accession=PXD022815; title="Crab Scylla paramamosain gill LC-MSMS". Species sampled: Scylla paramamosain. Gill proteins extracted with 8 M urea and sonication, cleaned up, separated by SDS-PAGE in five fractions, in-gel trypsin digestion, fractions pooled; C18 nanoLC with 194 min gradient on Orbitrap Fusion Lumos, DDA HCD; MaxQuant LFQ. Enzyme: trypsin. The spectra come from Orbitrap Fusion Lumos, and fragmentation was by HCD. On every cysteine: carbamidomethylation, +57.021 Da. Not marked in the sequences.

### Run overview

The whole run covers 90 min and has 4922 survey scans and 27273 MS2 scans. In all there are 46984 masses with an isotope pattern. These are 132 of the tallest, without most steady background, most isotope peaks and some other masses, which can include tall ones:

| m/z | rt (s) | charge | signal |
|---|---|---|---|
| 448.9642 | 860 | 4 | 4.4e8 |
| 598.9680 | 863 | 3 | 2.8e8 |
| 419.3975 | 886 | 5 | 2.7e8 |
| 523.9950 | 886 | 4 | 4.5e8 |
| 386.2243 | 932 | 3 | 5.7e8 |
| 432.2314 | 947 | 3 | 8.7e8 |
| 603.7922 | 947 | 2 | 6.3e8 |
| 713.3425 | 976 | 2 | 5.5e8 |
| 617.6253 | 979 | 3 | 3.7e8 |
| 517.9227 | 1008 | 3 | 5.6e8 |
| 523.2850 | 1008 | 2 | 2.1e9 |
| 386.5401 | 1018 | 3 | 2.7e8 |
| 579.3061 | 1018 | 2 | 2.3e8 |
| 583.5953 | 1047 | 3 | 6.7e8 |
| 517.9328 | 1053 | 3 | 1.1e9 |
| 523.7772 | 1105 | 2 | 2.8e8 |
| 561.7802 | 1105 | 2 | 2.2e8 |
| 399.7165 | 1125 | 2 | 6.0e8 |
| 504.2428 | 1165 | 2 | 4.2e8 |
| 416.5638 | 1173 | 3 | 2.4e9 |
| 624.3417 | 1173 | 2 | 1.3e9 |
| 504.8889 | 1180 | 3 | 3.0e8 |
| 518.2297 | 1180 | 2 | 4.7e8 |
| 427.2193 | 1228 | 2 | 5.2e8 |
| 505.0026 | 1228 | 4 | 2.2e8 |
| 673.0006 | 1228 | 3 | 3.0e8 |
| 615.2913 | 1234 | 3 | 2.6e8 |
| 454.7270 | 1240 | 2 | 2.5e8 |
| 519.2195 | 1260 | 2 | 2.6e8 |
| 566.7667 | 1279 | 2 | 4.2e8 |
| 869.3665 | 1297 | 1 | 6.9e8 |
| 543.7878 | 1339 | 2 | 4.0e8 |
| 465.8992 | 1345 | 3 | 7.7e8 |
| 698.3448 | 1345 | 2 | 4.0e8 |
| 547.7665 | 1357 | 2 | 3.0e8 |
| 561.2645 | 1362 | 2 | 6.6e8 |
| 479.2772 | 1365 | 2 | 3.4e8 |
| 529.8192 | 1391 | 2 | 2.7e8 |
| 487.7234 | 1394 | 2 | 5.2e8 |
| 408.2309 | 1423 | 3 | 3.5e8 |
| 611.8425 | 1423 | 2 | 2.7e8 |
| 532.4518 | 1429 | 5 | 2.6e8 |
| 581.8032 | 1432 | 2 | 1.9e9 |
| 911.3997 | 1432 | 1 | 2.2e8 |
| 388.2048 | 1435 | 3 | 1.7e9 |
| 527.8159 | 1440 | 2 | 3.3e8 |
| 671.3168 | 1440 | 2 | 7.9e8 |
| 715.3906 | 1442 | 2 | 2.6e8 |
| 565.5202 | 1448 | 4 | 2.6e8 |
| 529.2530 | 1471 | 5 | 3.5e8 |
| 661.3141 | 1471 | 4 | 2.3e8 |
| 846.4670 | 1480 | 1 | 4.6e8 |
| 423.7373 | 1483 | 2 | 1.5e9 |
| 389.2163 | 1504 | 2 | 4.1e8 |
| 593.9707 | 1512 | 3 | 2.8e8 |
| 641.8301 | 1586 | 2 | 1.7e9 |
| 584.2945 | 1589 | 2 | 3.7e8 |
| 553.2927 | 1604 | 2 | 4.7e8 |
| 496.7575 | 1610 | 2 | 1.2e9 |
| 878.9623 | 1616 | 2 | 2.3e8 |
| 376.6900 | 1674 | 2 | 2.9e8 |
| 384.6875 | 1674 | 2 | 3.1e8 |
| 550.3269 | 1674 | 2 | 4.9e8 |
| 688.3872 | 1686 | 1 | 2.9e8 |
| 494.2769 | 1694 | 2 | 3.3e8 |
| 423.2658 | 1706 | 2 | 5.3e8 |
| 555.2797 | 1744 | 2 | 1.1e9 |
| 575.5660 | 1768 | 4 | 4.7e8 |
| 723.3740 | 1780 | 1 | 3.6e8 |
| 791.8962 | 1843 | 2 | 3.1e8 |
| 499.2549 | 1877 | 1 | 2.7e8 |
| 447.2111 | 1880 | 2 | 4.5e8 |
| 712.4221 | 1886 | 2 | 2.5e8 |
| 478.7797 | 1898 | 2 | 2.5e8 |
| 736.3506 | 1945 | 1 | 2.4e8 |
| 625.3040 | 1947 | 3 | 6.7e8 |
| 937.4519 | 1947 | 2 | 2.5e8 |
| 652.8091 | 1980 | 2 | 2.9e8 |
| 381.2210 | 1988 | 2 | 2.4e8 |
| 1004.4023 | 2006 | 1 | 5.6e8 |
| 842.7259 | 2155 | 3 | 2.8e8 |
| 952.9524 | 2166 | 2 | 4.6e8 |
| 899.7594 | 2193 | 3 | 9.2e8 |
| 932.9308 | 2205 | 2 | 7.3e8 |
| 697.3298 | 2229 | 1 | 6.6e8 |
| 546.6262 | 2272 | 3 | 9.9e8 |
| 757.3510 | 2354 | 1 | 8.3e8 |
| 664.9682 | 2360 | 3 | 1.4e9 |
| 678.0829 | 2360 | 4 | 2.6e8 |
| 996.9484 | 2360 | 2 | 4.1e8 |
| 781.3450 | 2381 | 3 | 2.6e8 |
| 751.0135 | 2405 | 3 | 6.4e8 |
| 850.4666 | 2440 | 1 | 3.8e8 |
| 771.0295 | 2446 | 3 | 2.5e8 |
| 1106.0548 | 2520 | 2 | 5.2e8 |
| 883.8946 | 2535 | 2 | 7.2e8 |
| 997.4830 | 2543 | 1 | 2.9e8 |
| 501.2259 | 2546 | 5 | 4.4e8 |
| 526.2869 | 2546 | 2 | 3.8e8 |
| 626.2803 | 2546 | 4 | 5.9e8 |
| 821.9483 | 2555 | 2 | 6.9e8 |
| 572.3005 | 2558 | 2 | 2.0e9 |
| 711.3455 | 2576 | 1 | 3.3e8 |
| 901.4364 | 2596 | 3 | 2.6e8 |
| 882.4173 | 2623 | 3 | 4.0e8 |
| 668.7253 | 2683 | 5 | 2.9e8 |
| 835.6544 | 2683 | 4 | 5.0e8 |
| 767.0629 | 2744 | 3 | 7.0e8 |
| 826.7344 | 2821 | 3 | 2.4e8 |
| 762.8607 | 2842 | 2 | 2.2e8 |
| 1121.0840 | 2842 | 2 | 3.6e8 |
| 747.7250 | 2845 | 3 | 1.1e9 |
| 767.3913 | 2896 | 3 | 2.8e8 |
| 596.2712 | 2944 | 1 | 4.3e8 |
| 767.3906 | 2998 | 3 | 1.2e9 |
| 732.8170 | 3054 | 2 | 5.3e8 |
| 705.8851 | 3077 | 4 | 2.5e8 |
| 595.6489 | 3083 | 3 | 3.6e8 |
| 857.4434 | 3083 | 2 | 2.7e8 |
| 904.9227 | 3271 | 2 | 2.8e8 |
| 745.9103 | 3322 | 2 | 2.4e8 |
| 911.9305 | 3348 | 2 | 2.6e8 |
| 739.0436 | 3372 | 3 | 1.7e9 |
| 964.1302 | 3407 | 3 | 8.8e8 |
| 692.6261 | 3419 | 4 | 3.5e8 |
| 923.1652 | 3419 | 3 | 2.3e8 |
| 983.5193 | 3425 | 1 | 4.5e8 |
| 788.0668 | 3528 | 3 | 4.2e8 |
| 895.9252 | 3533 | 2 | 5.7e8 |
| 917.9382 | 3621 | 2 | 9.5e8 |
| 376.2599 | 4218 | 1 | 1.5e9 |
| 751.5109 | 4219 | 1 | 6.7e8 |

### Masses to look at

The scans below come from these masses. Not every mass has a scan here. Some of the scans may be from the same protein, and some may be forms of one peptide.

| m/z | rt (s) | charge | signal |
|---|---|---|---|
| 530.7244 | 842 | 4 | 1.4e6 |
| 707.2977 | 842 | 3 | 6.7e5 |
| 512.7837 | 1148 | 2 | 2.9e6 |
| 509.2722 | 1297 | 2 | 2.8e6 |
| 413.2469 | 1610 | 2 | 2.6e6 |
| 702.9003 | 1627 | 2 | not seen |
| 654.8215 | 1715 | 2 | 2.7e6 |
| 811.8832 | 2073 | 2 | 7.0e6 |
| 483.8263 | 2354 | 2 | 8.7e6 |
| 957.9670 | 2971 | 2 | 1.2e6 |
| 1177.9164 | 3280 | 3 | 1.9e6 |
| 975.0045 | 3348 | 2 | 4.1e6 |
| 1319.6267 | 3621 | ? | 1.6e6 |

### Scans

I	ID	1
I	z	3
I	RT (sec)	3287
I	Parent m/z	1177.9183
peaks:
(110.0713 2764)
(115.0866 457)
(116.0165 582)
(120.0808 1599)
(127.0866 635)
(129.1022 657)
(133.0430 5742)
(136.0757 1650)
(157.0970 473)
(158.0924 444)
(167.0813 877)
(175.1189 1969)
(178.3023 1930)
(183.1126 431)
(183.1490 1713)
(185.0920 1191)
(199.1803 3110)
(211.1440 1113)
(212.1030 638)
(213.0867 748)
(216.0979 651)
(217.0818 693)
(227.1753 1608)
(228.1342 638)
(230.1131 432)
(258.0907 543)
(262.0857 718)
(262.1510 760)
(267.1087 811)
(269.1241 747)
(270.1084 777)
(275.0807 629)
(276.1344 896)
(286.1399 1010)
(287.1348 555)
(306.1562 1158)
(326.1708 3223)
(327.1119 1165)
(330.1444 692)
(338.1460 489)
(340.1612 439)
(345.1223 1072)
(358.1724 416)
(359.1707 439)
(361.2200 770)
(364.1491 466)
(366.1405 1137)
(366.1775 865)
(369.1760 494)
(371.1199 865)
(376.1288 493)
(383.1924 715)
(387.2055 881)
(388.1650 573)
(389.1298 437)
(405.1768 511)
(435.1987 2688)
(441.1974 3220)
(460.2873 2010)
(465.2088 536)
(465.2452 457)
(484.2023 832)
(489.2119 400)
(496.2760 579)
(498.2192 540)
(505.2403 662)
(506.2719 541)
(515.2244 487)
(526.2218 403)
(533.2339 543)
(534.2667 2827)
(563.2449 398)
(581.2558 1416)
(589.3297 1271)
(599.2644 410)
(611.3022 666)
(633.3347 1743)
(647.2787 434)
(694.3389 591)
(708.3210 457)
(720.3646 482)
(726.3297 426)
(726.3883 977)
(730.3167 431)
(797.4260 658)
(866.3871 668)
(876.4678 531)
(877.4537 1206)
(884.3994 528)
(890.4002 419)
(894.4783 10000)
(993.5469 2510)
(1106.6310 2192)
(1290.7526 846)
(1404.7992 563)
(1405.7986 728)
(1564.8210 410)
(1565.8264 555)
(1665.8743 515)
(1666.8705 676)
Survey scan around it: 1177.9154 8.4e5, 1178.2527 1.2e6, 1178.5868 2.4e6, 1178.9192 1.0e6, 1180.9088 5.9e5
Putative peptide: LLCPSYGGANTAAVSEFQTCNLALVPAHEVVSR
Match probability: 99%
Competing matches: nothing close
Fragment assignments: [(894.48, "y8"), (133.04, "immonium C(cam)"), (199.18, "a2"), (534.27, "PAHEV internal"), (110.07, "immonium H"), (435.20, "PAHE internal"), (993.55, "y9"), (1106.63, "y10"), (460.29, "y4"), (175.12, "y1"), (633.33, "PAHEVV internal"), (136.08, "immonium Y"), (227.18, "b2"), (120.08, "immonium F"), (589.33, "y5"), (877.45, "y8-NH3"), (327.11, "CPS-H2O internal"), (306.16, "PAH internal"), (345.12, "CPS internal"), (726.39, "y6"), (387.21, "b3"), (366.18, "HEV internal"), (1290.75, "y12"), (361.22, "y3"), (262.15, "y2"), (269.12, "ANT-H2O internal"), (1405.80, "y13 iso1"), (1666.87, "y15 iso1"), (797.43, "y7"), (388.17, "CNL internal"), (1404.80, "y13"), (287.13, "ANT internal"), (1565.83, "y14 iso1"), (533.23, "PSYGGA internal"), (876.47, "y8-H2O"), (1665.87, "y15"), (405.18, "EFQ internal"), (376.13, "TCN internal"), (338.15, "AHE internal"), (364.15, "SEF internal"), (465.25, "HEVV internal"), (158.09, "y1-NH3"), (358.17, "ANTA internal"), (1564.82, "y14"), (489.21, "TCNL internal")]

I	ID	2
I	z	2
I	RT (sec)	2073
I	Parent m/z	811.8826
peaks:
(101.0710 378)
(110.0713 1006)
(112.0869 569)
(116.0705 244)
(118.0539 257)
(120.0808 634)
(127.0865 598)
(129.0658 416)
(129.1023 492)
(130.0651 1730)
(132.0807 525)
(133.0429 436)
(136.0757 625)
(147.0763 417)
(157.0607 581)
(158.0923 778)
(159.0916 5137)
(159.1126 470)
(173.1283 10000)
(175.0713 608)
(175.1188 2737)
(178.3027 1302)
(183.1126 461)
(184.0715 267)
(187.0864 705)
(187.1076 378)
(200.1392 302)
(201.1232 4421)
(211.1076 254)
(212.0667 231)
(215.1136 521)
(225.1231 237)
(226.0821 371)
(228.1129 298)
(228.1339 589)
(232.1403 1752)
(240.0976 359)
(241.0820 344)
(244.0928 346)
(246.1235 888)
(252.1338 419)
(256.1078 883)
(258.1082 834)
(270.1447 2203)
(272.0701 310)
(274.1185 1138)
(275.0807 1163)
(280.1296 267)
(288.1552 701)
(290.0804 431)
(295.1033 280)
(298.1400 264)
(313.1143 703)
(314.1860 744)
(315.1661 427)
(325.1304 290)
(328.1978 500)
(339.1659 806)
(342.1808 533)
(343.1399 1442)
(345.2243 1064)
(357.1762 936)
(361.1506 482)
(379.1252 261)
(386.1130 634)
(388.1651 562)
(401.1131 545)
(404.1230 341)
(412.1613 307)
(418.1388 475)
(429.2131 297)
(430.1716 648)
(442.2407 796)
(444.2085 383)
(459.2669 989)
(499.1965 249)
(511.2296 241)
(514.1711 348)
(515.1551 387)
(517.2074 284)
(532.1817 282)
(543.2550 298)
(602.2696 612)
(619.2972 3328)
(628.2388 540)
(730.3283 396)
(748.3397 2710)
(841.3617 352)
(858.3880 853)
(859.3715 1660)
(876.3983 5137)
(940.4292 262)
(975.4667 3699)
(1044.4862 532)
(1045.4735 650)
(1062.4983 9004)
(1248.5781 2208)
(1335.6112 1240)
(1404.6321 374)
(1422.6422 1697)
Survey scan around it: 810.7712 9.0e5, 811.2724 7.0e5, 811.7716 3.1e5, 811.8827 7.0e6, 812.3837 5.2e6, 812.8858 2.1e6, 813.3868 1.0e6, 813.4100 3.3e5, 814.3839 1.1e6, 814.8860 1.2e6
Putative peptide: SLSSWSVQECNLGR
Match probability: 99%
Competing matches: nothing close
Fragment assignments: [(173.13, "a2"), (1062.50, "y9"), (159.09, "immonium W"), (876.40, "y7"), (201.12, "b2"), (975.47, "y8"), (619.30, "y5"), (175.12, "y1"), (748.34, "y6"), (1248.58, "y10"), (270.14, "b3-H2O"), (232.14, "y2"), (1422.64, "y12"), (859.37, "y7-NH3"), (343.14, "SSW-H2O internal"), (1335.61, "y11"), (275.08, "CN internal"), (274.12, "SW internal"), (345.22, "y3"), (459.27, "y4"), (357.18, "b4-H2O"), (246.12, "SW-CO internal"), (256.11, "SW-H2O internal"), (258.11, "QE internal"), (442.24, "y4-NH3"), (158.09, "y1-NH3"), (288.16, "b3"), (1045.47, "y9-NH3"), (386.11, "ECN-H2O internal"), (602.27, "y5-NH3"), (175.07, "SS internal"), (228.13, "VQ internal"), (157.06, "SS-H2O internal"), (112.09, "immonium R-NH3"), (388.17, "CNL internal"), (1044.49, "y9-H2O"), (215.11, "y2-NH3"), (328.20, "y3-NH3"), (361.15, "SSW internal"), (418.14, "QEC internal"), (159.11, "SV-CO internal"), (183.11, "b2-H2O"), (133.04, "immonium C(cam)"), (290.08, "EC internal"), (315.17, "SVQ internal"), (147.08, "SS-CO internal"), (730.33, "y6-H2O"), (444.21, "SVQE internal"), (101.07, "immonium Q"), (187.11, "SV internal"), (1404.63, "y12-H2O"), (240.10, "QE-H2O internal"), (404.12, "ECN internal"), (272.07, "EC-H2O internal"), (200.14, "VQ-CO internal"), (543.26, "b5-H2O"), (517.21, "VQEC internal"), (532.18, "QECN internal")]

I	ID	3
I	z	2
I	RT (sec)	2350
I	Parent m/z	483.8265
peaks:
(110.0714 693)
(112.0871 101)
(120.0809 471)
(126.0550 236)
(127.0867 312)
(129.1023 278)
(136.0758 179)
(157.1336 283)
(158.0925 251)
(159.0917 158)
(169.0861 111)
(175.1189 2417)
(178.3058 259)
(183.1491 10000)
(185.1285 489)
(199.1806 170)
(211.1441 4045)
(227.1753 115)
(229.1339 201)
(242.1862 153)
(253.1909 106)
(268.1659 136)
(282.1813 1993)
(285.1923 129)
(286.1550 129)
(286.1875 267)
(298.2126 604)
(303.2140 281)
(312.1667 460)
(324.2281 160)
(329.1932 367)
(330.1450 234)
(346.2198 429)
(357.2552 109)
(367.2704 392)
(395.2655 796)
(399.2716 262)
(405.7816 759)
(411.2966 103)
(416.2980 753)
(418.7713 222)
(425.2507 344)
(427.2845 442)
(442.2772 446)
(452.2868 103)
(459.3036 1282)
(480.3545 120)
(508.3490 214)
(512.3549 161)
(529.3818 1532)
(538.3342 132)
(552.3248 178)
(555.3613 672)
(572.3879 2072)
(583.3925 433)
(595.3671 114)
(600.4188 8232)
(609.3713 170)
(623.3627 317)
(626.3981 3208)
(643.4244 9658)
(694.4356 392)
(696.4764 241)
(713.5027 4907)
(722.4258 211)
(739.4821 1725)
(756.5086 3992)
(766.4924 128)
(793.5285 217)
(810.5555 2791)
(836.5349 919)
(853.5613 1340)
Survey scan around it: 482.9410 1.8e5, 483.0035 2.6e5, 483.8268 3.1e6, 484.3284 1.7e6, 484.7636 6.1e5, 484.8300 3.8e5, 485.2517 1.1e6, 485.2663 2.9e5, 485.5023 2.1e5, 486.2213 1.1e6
Putative peptide: IPIALLK[+43.0058]R
Match probability: 90%
Competing matches: nothing close
Fragment assignments: [(183.15, "a2"), (643.42, "y5"), (211.14, "b2"), (756.51, "y6"), (626.40, "y5-NH3"), (175.12, "y1"), (572.39, "y4"), (282.18, "PIA internal"), (739.48, "y6-NH3"), (853.56, "y7"), (459.30, "y3"), (836.53, "y7-NH3"), (395.27, "b4"), (555.36, "y4-NH3"), (298.21, "IAL internal"), (185.13, "IA internal"), (442.28, "y3-NH3"), (427.28, "y7++"), (346.22, "y2"), (367.27, "a4"), (329.19, "y2-NH3"), (157.13, "IA-CO internal"), (158.09, "y1-NH3"), (418.77, "y7-NH3++"), (508.35, "b5"), (199.18, "LL-CO internal"), (324.23, "b3"), (285.19, "LK[+43.0058] internal"), (480.35, "a5"), (227.18, "LL internal"), (411.30, "IALL internal"), (112.09, "immonium R-NH3")]

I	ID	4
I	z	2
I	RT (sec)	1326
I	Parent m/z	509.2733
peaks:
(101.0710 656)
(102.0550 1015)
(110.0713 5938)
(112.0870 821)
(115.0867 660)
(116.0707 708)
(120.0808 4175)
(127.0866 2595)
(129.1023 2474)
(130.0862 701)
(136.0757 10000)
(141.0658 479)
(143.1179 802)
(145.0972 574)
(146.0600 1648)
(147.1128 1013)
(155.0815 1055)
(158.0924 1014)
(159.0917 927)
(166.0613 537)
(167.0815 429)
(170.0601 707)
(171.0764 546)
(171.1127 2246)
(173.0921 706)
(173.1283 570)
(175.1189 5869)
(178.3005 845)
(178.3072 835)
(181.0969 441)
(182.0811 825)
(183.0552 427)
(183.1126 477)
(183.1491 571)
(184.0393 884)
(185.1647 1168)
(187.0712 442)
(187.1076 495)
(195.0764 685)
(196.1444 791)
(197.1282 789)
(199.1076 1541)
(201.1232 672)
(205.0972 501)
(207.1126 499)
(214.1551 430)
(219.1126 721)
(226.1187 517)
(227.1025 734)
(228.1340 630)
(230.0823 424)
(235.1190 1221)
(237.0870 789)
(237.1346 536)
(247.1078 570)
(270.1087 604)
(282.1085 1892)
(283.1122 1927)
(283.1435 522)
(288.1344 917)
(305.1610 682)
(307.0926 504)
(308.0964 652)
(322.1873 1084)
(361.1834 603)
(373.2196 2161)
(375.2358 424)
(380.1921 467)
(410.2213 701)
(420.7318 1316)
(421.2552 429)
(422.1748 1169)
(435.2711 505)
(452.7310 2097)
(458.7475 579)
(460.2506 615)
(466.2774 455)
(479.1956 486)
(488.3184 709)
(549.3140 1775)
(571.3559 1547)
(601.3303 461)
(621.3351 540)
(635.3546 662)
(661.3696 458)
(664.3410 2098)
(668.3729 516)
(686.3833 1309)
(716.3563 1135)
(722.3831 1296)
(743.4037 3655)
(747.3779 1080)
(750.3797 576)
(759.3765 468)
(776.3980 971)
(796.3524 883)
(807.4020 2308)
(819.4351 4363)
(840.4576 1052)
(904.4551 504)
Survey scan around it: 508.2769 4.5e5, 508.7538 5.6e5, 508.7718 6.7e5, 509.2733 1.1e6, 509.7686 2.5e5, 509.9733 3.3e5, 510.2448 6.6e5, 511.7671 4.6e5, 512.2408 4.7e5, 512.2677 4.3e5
Putative peptide: IPGN[+0.9840]M[+15.9949]LVTR
Match probability: 90%
Competing matches: nothing close
Fragment assignments: [(175.12, "y1"), (743.40, "y7-CH4SO"), (807.40, "y7"), (452.73, "y8++"), (571.36, "y5-CH4SO"), (420.73, "y8-CH4SO++"), (686.38, "y6-CH4SO"), (840.46, "y8-CH4SO"), (158.09, "y1-NH3"), (112.09, "immonium R-NH3"), (488.32, "y4"), (635.35, "y5"), (750.38, "y6"), (183.15, "a2"), (904.46, "y8"), (375.24, "y3")]

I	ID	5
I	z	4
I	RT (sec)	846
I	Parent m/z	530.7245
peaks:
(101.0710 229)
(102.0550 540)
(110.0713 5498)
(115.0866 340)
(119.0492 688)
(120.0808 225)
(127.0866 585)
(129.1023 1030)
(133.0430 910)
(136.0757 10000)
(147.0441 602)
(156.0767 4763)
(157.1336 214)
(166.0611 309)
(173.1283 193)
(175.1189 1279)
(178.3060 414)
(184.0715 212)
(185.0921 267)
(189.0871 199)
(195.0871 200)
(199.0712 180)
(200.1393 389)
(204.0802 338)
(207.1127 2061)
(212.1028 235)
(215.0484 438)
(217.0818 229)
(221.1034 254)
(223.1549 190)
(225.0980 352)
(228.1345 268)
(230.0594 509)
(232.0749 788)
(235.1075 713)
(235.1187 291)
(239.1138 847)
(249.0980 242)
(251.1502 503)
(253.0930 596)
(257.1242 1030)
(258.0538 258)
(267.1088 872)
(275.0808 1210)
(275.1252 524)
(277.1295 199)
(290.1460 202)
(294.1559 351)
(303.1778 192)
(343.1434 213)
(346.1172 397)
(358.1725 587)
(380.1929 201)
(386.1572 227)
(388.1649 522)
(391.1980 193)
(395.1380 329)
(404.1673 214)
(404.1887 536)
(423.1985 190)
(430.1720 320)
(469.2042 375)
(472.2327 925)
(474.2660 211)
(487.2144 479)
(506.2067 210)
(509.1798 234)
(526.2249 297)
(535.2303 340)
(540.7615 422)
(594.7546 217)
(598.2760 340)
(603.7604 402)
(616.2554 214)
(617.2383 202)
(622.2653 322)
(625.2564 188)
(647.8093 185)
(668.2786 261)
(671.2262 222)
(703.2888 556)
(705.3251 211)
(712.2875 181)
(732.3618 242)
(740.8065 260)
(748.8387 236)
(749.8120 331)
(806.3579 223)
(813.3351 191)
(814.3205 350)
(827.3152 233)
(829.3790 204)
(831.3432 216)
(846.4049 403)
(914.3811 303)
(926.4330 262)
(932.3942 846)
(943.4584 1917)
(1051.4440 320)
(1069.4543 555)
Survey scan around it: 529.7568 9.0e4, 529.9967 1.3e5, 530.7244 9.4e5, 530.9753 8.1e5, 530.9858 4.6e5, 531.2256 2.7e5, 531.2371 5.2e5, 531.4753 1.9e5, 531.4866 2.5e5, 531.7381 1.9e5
Putative peptide: YACNLYEHHTQSEETTH
Match probability: 99%
Competing matches: nothing close
Fragment assignments: [(136.08, "immonium Y"), (110.07, "immonium H"), (156.08, "y1"), (207.11, "a2"), (275.08, "CN internal"), (257.12, "y2"), (133.04, "immonium C(cam)"), (267.11, "EH internal"), (239.11, "y2-H2O"), (932.39, "y8"), (232.07, "AC internal"), (235.11, "b2"), (358.17, "y3"), (703.29, "y6"), (1069.45, "y9"), (102.06, "immonium E"), (275.13, "HH internal"), (388.16, "CNL internal"), (487.21, "y4"), (603.76, "y10++"), (346.12, "ACN internal"), (200.14, "NL-CO internal"), (469.20, "y4-H2O"), (814.32, "y7-NH3"), (535.23, "y9++"), (204.08, "AC-CO internal"), (749.81, "y12++"), (395.14, "b3"), (622.27, "b5"), (430.17, "YEH internal"), (228.13, "NL internal"), (668.28, "y11++"), (740.81, "y12-H2O++"), (249.10, "EH-H2O internal"), (509.18, "b4"), (101.07, "immonium Q"), (217.08, "SE internal"), (386.16, "EHH-H2O internal"), (806.36, "y13++"), (831.34, "y7"), (616.26, "y5"), (404.17, "EHH internal"), (343.14, "y6-H2O++"), (189.09, "SE-CO internal"), (391.20, "NLY internal"), (813.34, "y7-H2O"), (199.07, "SE-H2O internal")]

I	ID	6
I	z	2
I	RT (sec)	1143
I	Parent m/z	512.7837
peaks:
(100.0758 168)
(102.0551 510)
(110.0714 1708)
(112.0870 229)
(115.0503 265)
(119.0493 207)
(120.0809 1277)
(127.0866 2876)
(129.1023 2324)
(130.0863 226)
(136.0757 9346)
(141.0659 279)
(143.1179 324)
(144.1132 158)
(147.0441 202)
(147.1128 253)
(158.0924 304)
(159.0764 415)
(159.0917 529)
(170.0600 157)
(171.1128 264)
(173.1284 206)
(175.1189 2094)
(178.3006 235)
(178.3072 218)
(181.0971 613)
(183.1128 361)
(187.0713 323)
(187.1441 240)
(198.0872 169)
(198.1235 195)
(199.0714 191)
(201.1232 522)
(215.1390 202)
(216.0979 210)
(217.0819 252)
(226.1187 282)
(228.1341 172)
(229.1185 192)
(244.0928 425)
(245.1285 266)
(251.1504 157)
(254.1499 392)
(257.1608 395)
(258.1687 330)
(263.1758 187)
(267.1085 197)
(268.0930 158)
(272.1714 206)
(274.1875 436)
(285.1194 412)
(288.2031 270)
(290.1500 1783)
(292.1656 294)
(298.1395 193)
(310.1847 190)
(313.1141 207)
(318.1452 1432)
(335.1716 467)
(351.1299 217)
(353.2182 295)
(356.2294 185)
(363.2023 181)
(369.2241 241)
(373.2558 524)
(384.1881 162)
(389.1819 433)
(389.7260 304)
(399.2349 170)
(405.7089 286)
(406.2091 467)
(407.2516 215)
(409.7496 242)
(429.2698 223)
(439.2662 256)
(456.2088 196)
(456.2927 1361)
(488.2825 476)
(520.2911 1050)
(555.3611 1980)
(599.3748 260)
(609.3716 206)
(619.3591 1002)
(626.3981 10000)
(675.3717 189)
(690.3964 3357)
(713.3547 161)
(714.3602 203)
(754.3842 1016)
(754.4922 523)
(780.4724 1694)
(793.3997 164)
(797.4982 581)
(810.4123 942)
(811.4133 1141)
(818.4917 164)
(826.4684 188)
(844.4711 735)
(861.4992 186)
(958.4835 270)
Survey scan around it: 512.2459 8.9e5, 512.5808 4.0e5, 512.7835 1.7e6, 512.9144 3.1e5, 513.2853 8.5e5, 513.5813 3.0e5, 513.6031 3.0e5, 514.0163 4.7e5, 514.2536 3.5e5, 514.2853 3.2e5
Putative peptide: YK[+43.0058]AVM[+15.9949]VVR
Match probability: 70%
Competing matches: [+43.0058]-YKAVM[+15.9949]VVR, 20%
Fragment assignments (first sequence): [(626.40, "y6-CH4SO"), (136.08, "immonium Y"), (690.40, "y6"), (175.12, "y1"), (555.36, "y5-CH4SO"), (318.15, "b2-NH3"), (456.29, "y4-CH4SO"), (520.29, "y4"), (619.36, "y5"), (844.47, "y7-NH3"), (797.50, "y7-CH4SO"), (373.26, "y3"), (335.17, "b2"), (406.21, "b3"), (274.19, "y2"), (389.18, "b3-NH3"), (257.16, "y2-NH3"), (158.09, "y1-NH3"), (112.09, "immonium R-NH3"), (310.18, "y5++"), (861.50, "y7"), (356.23, "y3-NH3")]

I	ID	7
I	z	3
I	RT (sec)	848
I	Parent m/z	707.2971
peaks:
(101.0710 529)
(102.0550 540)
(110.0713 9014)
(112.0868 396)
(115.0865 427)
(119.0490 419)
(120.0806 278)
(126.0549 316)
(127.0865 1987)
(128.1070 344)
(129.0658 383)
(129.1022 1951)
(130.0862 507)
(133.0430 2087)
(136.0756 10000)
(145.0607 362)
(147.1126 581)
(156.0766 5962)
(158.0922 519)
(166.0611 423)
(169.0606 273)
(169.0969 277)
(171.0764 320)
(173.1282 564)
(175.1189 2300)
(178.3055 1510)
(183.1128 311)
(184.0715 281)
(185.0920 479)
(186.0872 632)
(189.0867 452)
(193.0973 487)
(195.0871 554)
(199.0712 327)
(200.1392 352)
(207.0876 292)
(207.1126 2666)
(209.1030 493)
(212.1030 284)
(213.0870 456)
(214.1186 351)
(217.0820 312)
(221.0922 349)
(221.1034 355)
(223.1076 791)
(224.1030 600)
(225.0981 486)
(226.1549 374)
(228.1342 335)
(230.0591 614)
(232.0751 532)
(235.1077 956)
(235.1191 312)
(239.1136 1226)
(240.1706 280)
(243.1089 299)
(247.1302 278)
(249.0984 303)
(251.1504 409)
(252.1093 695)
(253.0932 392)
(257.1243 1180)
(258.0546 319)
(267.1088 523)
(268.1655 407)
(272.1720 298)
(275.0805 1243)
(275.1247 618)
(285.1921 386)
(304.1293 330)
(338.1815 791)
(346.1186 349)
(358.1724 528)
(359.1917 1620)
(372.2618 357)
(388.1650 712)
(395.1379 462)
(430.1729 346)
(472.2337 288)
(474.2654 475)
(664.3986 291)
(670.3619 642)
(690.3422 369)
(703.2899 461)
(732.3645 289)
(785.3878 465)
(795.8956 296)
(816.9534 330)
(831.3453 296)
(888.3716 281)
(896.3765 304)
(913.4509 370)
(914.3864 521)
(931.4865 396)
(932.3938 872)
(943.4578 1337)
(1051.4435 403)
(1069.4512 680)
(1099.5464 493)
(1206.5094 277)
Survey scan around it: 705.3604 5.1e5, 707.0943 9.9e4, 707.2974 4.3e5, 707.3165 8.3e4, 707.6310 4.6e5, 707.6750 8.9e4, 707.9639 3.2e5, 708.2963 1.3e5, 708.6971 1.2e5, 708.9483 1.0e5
The same neutral mass as scan 5, at another charge and at about the same time. Shared peaks include that scan's b3, y1, y2, y3, y6, y7, y8 and y9.
Putative peptide: YACNLYEHHTQSEETTH
Match probability: 99%
Competing matches: nothing close
Fragment assignments: [(136.08, "immonium Y"), (110.07, "immonium H"), (156.08, "y1"), (207.11, "a2"), (133.04, "immonium C(cam)"), (275.08, "CN internal"), (239.11, "y2-H2O"), (257.12, "y2"), (235.11, "b2"), (932.39, "y8"), (388.17, "CNL internal"), (1069.45, "y9"), (275.12, "HH internal"), (102.06, "immonium E"), (232.08, "AC internal"), (101.07, "immonium Q"), (358.17, "y3"), (267.11, "EH internal"), (395.14, "b3"), (703.29, "y6"), (189.09, "SE-CO internal"), (129.07, "y2++"), (200.14, "NL-CO internal"), (346.12, "ACN internal"), (430.17, "YEH internal"), (228.13, "NL internal"), (199.07, "SE-H2O internal"), (217.08, "SE internal"), (249.10, "EH-H2O internal"), (831.35, "y7"), (247.13, "HH-CO internal"), (1206.51, "y10")]

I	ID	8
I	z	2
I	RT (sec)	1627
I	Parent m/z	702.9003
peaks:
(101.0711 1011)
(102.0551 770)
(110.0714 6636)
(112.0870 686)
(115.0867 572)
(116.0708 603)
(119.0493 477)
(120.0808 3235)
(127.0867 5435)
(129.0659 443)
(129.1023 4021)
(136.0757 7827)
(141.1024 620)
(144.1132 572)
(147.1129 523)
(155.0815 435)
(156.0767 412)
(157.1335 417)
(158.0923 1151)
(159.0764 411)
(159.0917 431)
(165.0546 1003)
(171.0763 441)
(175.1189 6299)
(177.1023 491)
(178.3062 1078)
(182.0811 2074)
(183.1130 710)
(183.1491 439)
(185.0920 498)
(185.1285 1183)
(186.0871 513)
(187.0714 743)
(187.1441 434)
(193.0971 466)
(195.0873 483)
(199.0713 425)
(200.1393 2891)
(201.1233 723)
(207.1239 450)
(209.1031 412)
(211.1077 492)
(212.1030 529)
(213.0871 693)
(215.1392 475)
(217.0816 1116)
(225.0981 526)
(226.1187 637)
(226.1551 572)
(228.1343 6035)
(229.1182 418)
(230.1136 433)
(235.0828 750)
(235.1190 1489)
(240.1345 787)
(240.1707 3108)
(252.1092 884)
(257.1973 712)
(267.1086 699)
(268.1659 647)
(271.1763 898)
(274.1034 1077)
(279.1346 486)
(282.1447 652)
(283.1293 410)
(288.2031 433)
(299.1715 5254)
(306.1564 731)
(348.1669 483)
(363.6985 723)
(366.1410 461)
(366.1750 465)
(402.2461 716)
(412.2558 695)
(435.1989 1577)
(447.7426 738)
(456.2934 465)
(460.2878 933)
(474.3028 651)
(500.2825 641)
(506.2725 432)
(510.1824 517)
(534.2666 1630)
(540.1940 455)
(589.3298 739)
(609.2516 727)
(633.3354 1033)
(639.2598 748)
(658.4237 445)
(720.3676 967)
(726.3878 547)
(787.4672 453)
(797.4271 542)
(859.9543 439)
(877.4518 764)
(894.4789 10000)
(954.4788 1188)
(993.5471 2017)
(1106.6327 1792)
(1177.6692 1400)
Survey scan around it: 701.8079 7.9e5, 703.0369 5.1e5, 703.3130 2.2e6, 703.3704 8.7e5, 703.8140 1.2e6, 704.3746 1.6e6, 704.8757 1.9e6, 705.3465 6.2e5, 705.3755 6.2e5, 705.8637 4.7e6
Compared with scan 1, this peptide measures about 2126.95 Da lighter. Shared peaks include scan 1's y1, y4, y5, y6, y7, y8, y9 and y10.
Putative peptide: NLALVPAHEVVSR
Match probability: 99%
Competing matches: nothing close
Fragment assignments: [(894.48, "y8"), (110.07, "immonium H"), (175.12, "y1"), (228.13, "b2"), (299.17, "b3"), (200.14, "a2"), (993.55, "y9"), (1106.63, "y10"), (534.27, "PAHEV internal"), (435.20, "PAHE internal"), (1177.67, "y11"), (185.13, "LA internal"), (158.09, "y1-NH3"), (633.34, "PAHEVV internal"), (460.29, "y4"), (271.18, "a3"), (102.06, "immonium E"), (877.45, "y8-NH3"), (589.33, "y5"), (447.74, "y8++"), (306.16, "PAH internal"), (363.70, "y6++"), (201.12, "EV-CO internal"), (267.11, "HE internal"), (412.26, "b4"), (112.09, "immonium R-NH3"), (282.14, "b3-NH3"), (268.17, "VPA internal"), (726.39, "y6"), (797.43, "y7"), (211.11, "b2-NH3"), (348.17, "HEV-H2O internal"), (366.18, "HEV internal"), (229.12, "EV internal"), (157.13, "LA-CO internal"), (209.10, "AH internal")]

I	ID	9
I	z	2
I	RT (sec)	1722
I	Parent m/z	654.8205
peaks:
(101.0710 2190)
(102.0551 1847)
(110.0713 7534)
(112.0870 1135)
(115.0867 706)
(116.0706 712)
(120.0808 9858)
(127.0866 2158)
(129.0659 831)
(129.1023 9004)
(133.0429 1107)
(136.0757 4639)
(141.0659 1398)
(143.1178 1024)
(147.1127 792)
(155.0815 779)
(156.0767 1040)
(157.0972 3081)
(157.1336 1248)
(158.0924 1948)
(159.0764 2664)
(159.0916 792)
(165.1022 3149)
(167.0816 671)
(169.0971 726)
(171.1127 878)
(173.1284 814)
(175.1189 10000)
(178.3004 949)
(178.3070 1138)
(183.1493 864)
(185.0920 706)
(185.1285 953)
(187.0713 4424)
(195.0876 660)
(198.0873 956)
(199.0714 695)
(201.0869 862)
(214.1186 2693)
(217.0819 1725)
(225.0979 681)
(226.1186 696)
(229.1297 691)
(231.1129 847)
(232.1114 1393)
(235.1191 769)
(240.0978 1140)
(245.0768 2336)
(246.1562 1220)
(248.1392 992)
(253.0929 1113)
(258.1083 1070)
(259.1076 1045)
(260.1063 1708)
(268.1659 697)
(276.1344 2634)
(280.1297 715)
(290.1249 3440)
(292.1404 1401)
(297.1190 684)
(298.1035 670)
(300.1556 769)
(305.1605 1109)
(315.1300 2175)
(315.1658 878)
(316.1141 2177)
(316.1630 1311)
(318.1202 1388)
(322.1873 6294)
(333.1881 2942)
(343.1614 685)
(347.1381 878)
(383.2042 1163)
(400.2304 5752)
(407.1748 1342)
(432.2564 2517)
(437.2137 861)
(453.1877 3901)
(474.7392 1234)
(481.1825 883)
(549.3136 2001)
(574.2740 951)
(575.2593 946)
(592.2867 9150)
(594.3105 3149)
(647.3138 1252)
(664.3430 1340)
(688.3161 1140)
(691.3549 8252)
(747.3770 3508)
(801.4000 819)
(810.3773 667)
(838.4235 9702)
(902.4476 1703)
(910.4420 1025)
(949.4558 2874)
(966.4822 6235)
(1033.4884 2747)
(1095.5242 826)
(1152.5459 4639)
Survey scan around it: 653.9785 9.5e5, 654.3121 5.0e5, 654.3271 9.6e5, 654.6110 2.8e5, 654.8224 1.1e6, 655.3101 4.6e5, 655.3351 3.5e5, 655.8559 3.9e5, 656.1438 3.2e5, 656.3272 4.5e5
Putative peptide: GVGEQFVCVSAR
Match probability: 99%
Competing matches: nothing close
Fragment assignments: [(175.12, "y1"), (120.08, "immonium F"), (838.42, "y7"), (592.29, "y5"), (129.10, "a2"), (691.35, "y6"), (966.48, "y8"), (1152.55, "y10"), (187.07, "GE internal"), (157.10, "b2"), (333.19, "y3"), (949.46, "y8-NH3"), (214.12, "b3"), (159.08, "SA internal"), (276.13, "QF internal"), (432.26, "y4"), (101.07, "immonium Q"), (315.13, "GEQ internal"), (158.09, "y1-NH3"), (102.06, "immonium E"), (260.11, "VC internal"), (141.07, "SA-H2O internal"), (232.11, "VC-CO internal"), (407.17, "FVC internal"), (316.16, "y3-NH3"), (474.74, "y8-H2O++"), (246.16, "y2"), (240.10, "EQ-H2O internal"), (112.09, "immonium R-NH3"), (133.04, "immonium C(cam)"), (258.11, "EQ internal"), (248.14, "QF-CO internal"), (574.27, "y5-H2O"), (575.26, "y5-NH3"), (315.17, "a4"), (347.14, "CVS internal"), (1095.52, "y9"), (229.13, "y2-NH3"), (343.16, "b4"), (297.12, "GEQ-H2O internal")]

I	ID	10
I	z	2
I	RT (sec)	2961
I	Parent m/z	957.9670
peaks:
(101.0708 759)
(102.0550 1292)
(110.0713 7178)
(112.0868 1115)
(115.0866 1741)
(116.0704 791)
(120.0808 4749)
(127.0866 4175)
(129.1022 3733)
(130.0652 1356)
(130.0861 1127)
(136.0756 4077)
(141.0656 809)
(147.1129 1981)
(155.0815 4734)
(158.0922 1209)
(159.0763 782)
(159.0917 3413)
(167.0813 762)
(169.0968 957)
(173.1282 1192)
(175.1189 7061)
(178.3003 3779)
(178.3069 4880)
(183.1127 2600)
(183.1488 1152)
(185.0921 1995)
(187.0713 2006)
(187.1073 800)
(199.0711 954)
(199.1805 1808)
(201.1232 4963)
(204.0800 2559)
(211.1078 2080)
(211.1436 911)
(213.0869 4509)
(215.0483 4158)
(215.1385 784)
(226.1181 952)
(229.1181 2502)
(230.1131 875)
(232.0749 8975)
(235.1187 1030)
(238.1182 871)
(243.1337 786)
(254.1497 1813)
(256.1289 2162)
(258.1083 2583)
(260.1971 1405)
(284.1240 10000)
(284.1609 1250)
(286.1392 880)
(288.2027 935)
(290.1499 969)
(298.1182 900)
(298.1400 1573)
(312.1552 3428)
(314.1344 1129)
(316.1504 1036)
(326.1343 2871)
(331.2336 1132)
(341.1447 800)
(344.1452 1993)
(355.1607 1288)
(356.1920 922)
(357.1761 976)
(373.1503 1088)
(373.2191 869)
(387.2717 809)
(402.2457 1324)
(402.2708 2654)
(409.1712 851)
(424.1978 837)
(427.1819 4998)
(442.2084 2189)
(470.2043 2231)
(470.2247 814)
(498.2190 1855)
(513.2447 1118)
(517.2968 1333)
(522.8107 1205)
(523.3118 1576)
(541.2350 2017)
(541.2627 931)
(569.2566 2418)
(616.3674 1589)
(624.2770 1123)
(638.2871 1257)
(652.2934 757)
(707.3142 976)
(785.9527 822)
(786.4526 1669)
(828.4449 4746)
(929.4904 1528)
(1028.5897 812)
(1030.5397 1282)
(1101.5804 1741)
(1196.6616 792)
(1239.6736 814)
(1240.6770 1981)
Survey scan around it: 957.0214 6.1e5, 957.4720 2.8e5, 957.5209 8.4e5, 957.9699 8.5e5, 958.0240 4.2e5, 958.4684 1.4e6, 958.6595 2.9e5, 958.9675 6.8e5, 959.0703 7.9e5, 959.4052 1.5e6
Putative peptide: ACIPGEWATTPDVDAALK
Match probability: 98%
Competing matches: nothing close
Fragment assignments: [(232.07, "b2"), (828.44, "y8"), (129.10, "y1-H2O"), (159.09, "immonium W"), (402.27, "y4"), (204.08, "a2"), (442.21, "b4"), (147.11, "y1"), (1101.58, "y11"), (616.37, "y6"), (929.49, "y9"), (260.20, "y2"), (517.30, "y5"), (102.06, "immonium E"), (1030.54, "y10"), (331.23, "y3"), (130.09, "y1-NH3"), (424.20, "b4-H2O")]

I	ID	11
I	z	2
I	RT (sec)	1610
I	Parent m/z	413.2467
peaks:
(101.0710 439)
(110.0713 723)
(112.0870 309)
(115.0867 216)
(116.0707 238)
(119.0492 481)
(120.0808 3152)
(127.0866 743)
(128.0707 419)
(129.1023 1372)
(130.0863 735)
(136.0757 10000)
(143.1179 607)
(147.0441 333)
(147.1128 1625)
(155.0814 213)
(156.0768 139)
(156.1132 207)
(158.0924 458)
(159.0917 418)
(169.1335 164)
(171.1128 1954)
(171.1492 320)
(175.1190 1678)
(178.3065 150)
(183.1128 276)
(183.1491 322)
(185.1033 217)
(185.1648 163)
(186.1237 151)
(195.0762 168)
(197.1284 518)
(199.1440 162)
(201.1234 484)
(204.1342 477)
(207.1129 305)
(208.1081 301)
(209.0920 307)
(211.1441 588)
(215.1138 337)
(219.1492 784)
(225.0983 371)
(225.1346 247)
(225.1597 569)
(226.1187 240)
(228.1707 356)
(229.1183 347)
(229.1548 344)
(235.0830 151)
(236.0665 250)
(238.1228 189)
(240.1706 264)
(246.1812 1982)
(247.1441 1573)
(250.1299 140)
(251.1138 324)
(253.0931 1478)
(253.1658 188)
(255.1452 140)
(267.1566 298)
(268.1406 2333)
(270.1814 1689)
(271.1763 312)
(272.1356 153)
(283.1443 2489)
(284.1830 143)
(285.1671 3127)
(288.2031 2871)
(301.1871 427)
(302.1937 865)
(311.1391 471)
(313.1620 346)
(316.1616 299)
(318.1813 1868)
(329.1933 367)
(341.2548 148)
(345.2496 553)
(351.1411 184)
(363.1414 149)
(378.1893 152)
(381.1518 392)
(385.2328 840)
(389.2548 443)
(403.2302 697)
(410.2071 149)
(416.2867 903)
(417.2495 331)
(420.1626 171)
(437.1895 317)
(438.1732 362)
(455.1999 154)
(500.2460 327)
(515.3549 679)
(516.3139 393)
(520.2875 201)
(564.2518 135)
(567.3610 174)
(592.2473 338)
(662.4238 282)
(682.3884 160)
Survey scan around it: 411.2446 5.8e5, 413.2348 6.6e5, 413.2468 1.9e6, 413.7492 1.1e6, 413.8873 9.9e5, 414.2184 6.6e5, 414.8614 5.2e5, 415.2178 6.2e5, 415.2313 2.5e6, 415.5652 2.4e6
Putative peptide: YFVAVVK
Match probability: 90%
Competing matches: nothing close
Fragment assignments: [(136.08, "immonium Y"), (120.08, "immonium F"), (283.14, "a2"), (246.18, "y2"), (318.18, "FVA internal"), (270.18, "VAV internal"), (147.11, "y1"), (129.10, "y1-H2O"), (416.29, "y4"), (130.09, "y1-NH3"), (515.35, "y5"), (345.25, "y3"), (311.14, "b2"), (228.17, "y2-H2O"), (229.15, "y2-NH3"), (417.25, "FVAV internal"), (662.42, "y6"), (410.21, "b3")]

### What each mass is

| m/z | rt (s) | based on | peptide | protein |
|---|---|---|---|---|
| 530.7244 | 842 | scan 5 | YACNLYEHHTQSEETTH | Transferrin-like domain-containing protein (A0AAW0UVA1) |
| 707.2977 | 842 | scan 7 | YACNLYEHHTQSEETTH | Transferrin-like domain-containing protein (A0AAW0UVA1) |
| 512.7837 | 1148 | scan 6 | YK[+43.0058]AVM[+15.9949]VVR (site uncertain) | Transferrin-like domain-containing protein (A0AAW0UVA1) |
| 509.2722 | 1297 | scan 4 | IPGN[+0.9840]M[+15.9949]LVTR | Transferrin-like domain-containing protein (A0AAW0UVA1) |
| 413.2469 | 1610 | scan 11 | YFVAVVK | Transferrin-like domain-containing protein (A0AAW0UVA1) |
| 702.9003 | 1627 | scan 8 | NLALVPAHEVVSR | Transferrin-like domain-containing protein (A0AAW0UVA1) |
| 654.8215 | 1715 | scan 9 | GVGEQFVCVSAR | Transferrin-like domain-containing protein (A0AAW0UVA1) |
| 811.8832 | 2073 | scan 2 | SLSSWSVQECNLGR | Transferrin-like domain-containing protein (A0AAW0UVA1) |
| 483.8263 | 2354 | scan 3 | IPIALLK[+43.0058]R | Transferrin-like domain-containing protein (A0AAW0UVA1) |
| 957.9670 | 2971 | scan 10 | ACIPGEWATTPDVDAALK | Transferrin-like domain-containing protein (A0AAW0UVA1) |
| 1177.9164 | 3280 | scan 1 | LLCPSYGGANTAAVSEFQTCNLALVPAHEVVSR | Transferrin-like domain-containing protein (A0AAW0UVA1) |
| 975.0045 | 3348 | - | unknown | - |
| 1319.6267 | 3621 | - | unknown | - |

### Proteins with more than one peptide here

- Scans 1, 2, 3, 4, 5, 6, 7, 8, 9, 10 and 11: 10 peptides of Transferrin-like domain-containing protein (O3P69_000894, A0AAW0UVA1). These scans cover residues 632-664, 766-777, 825-832, 860-867, 896-913, 1170-1176, 1271-1293 and 1361-1377 of its 1377 residues.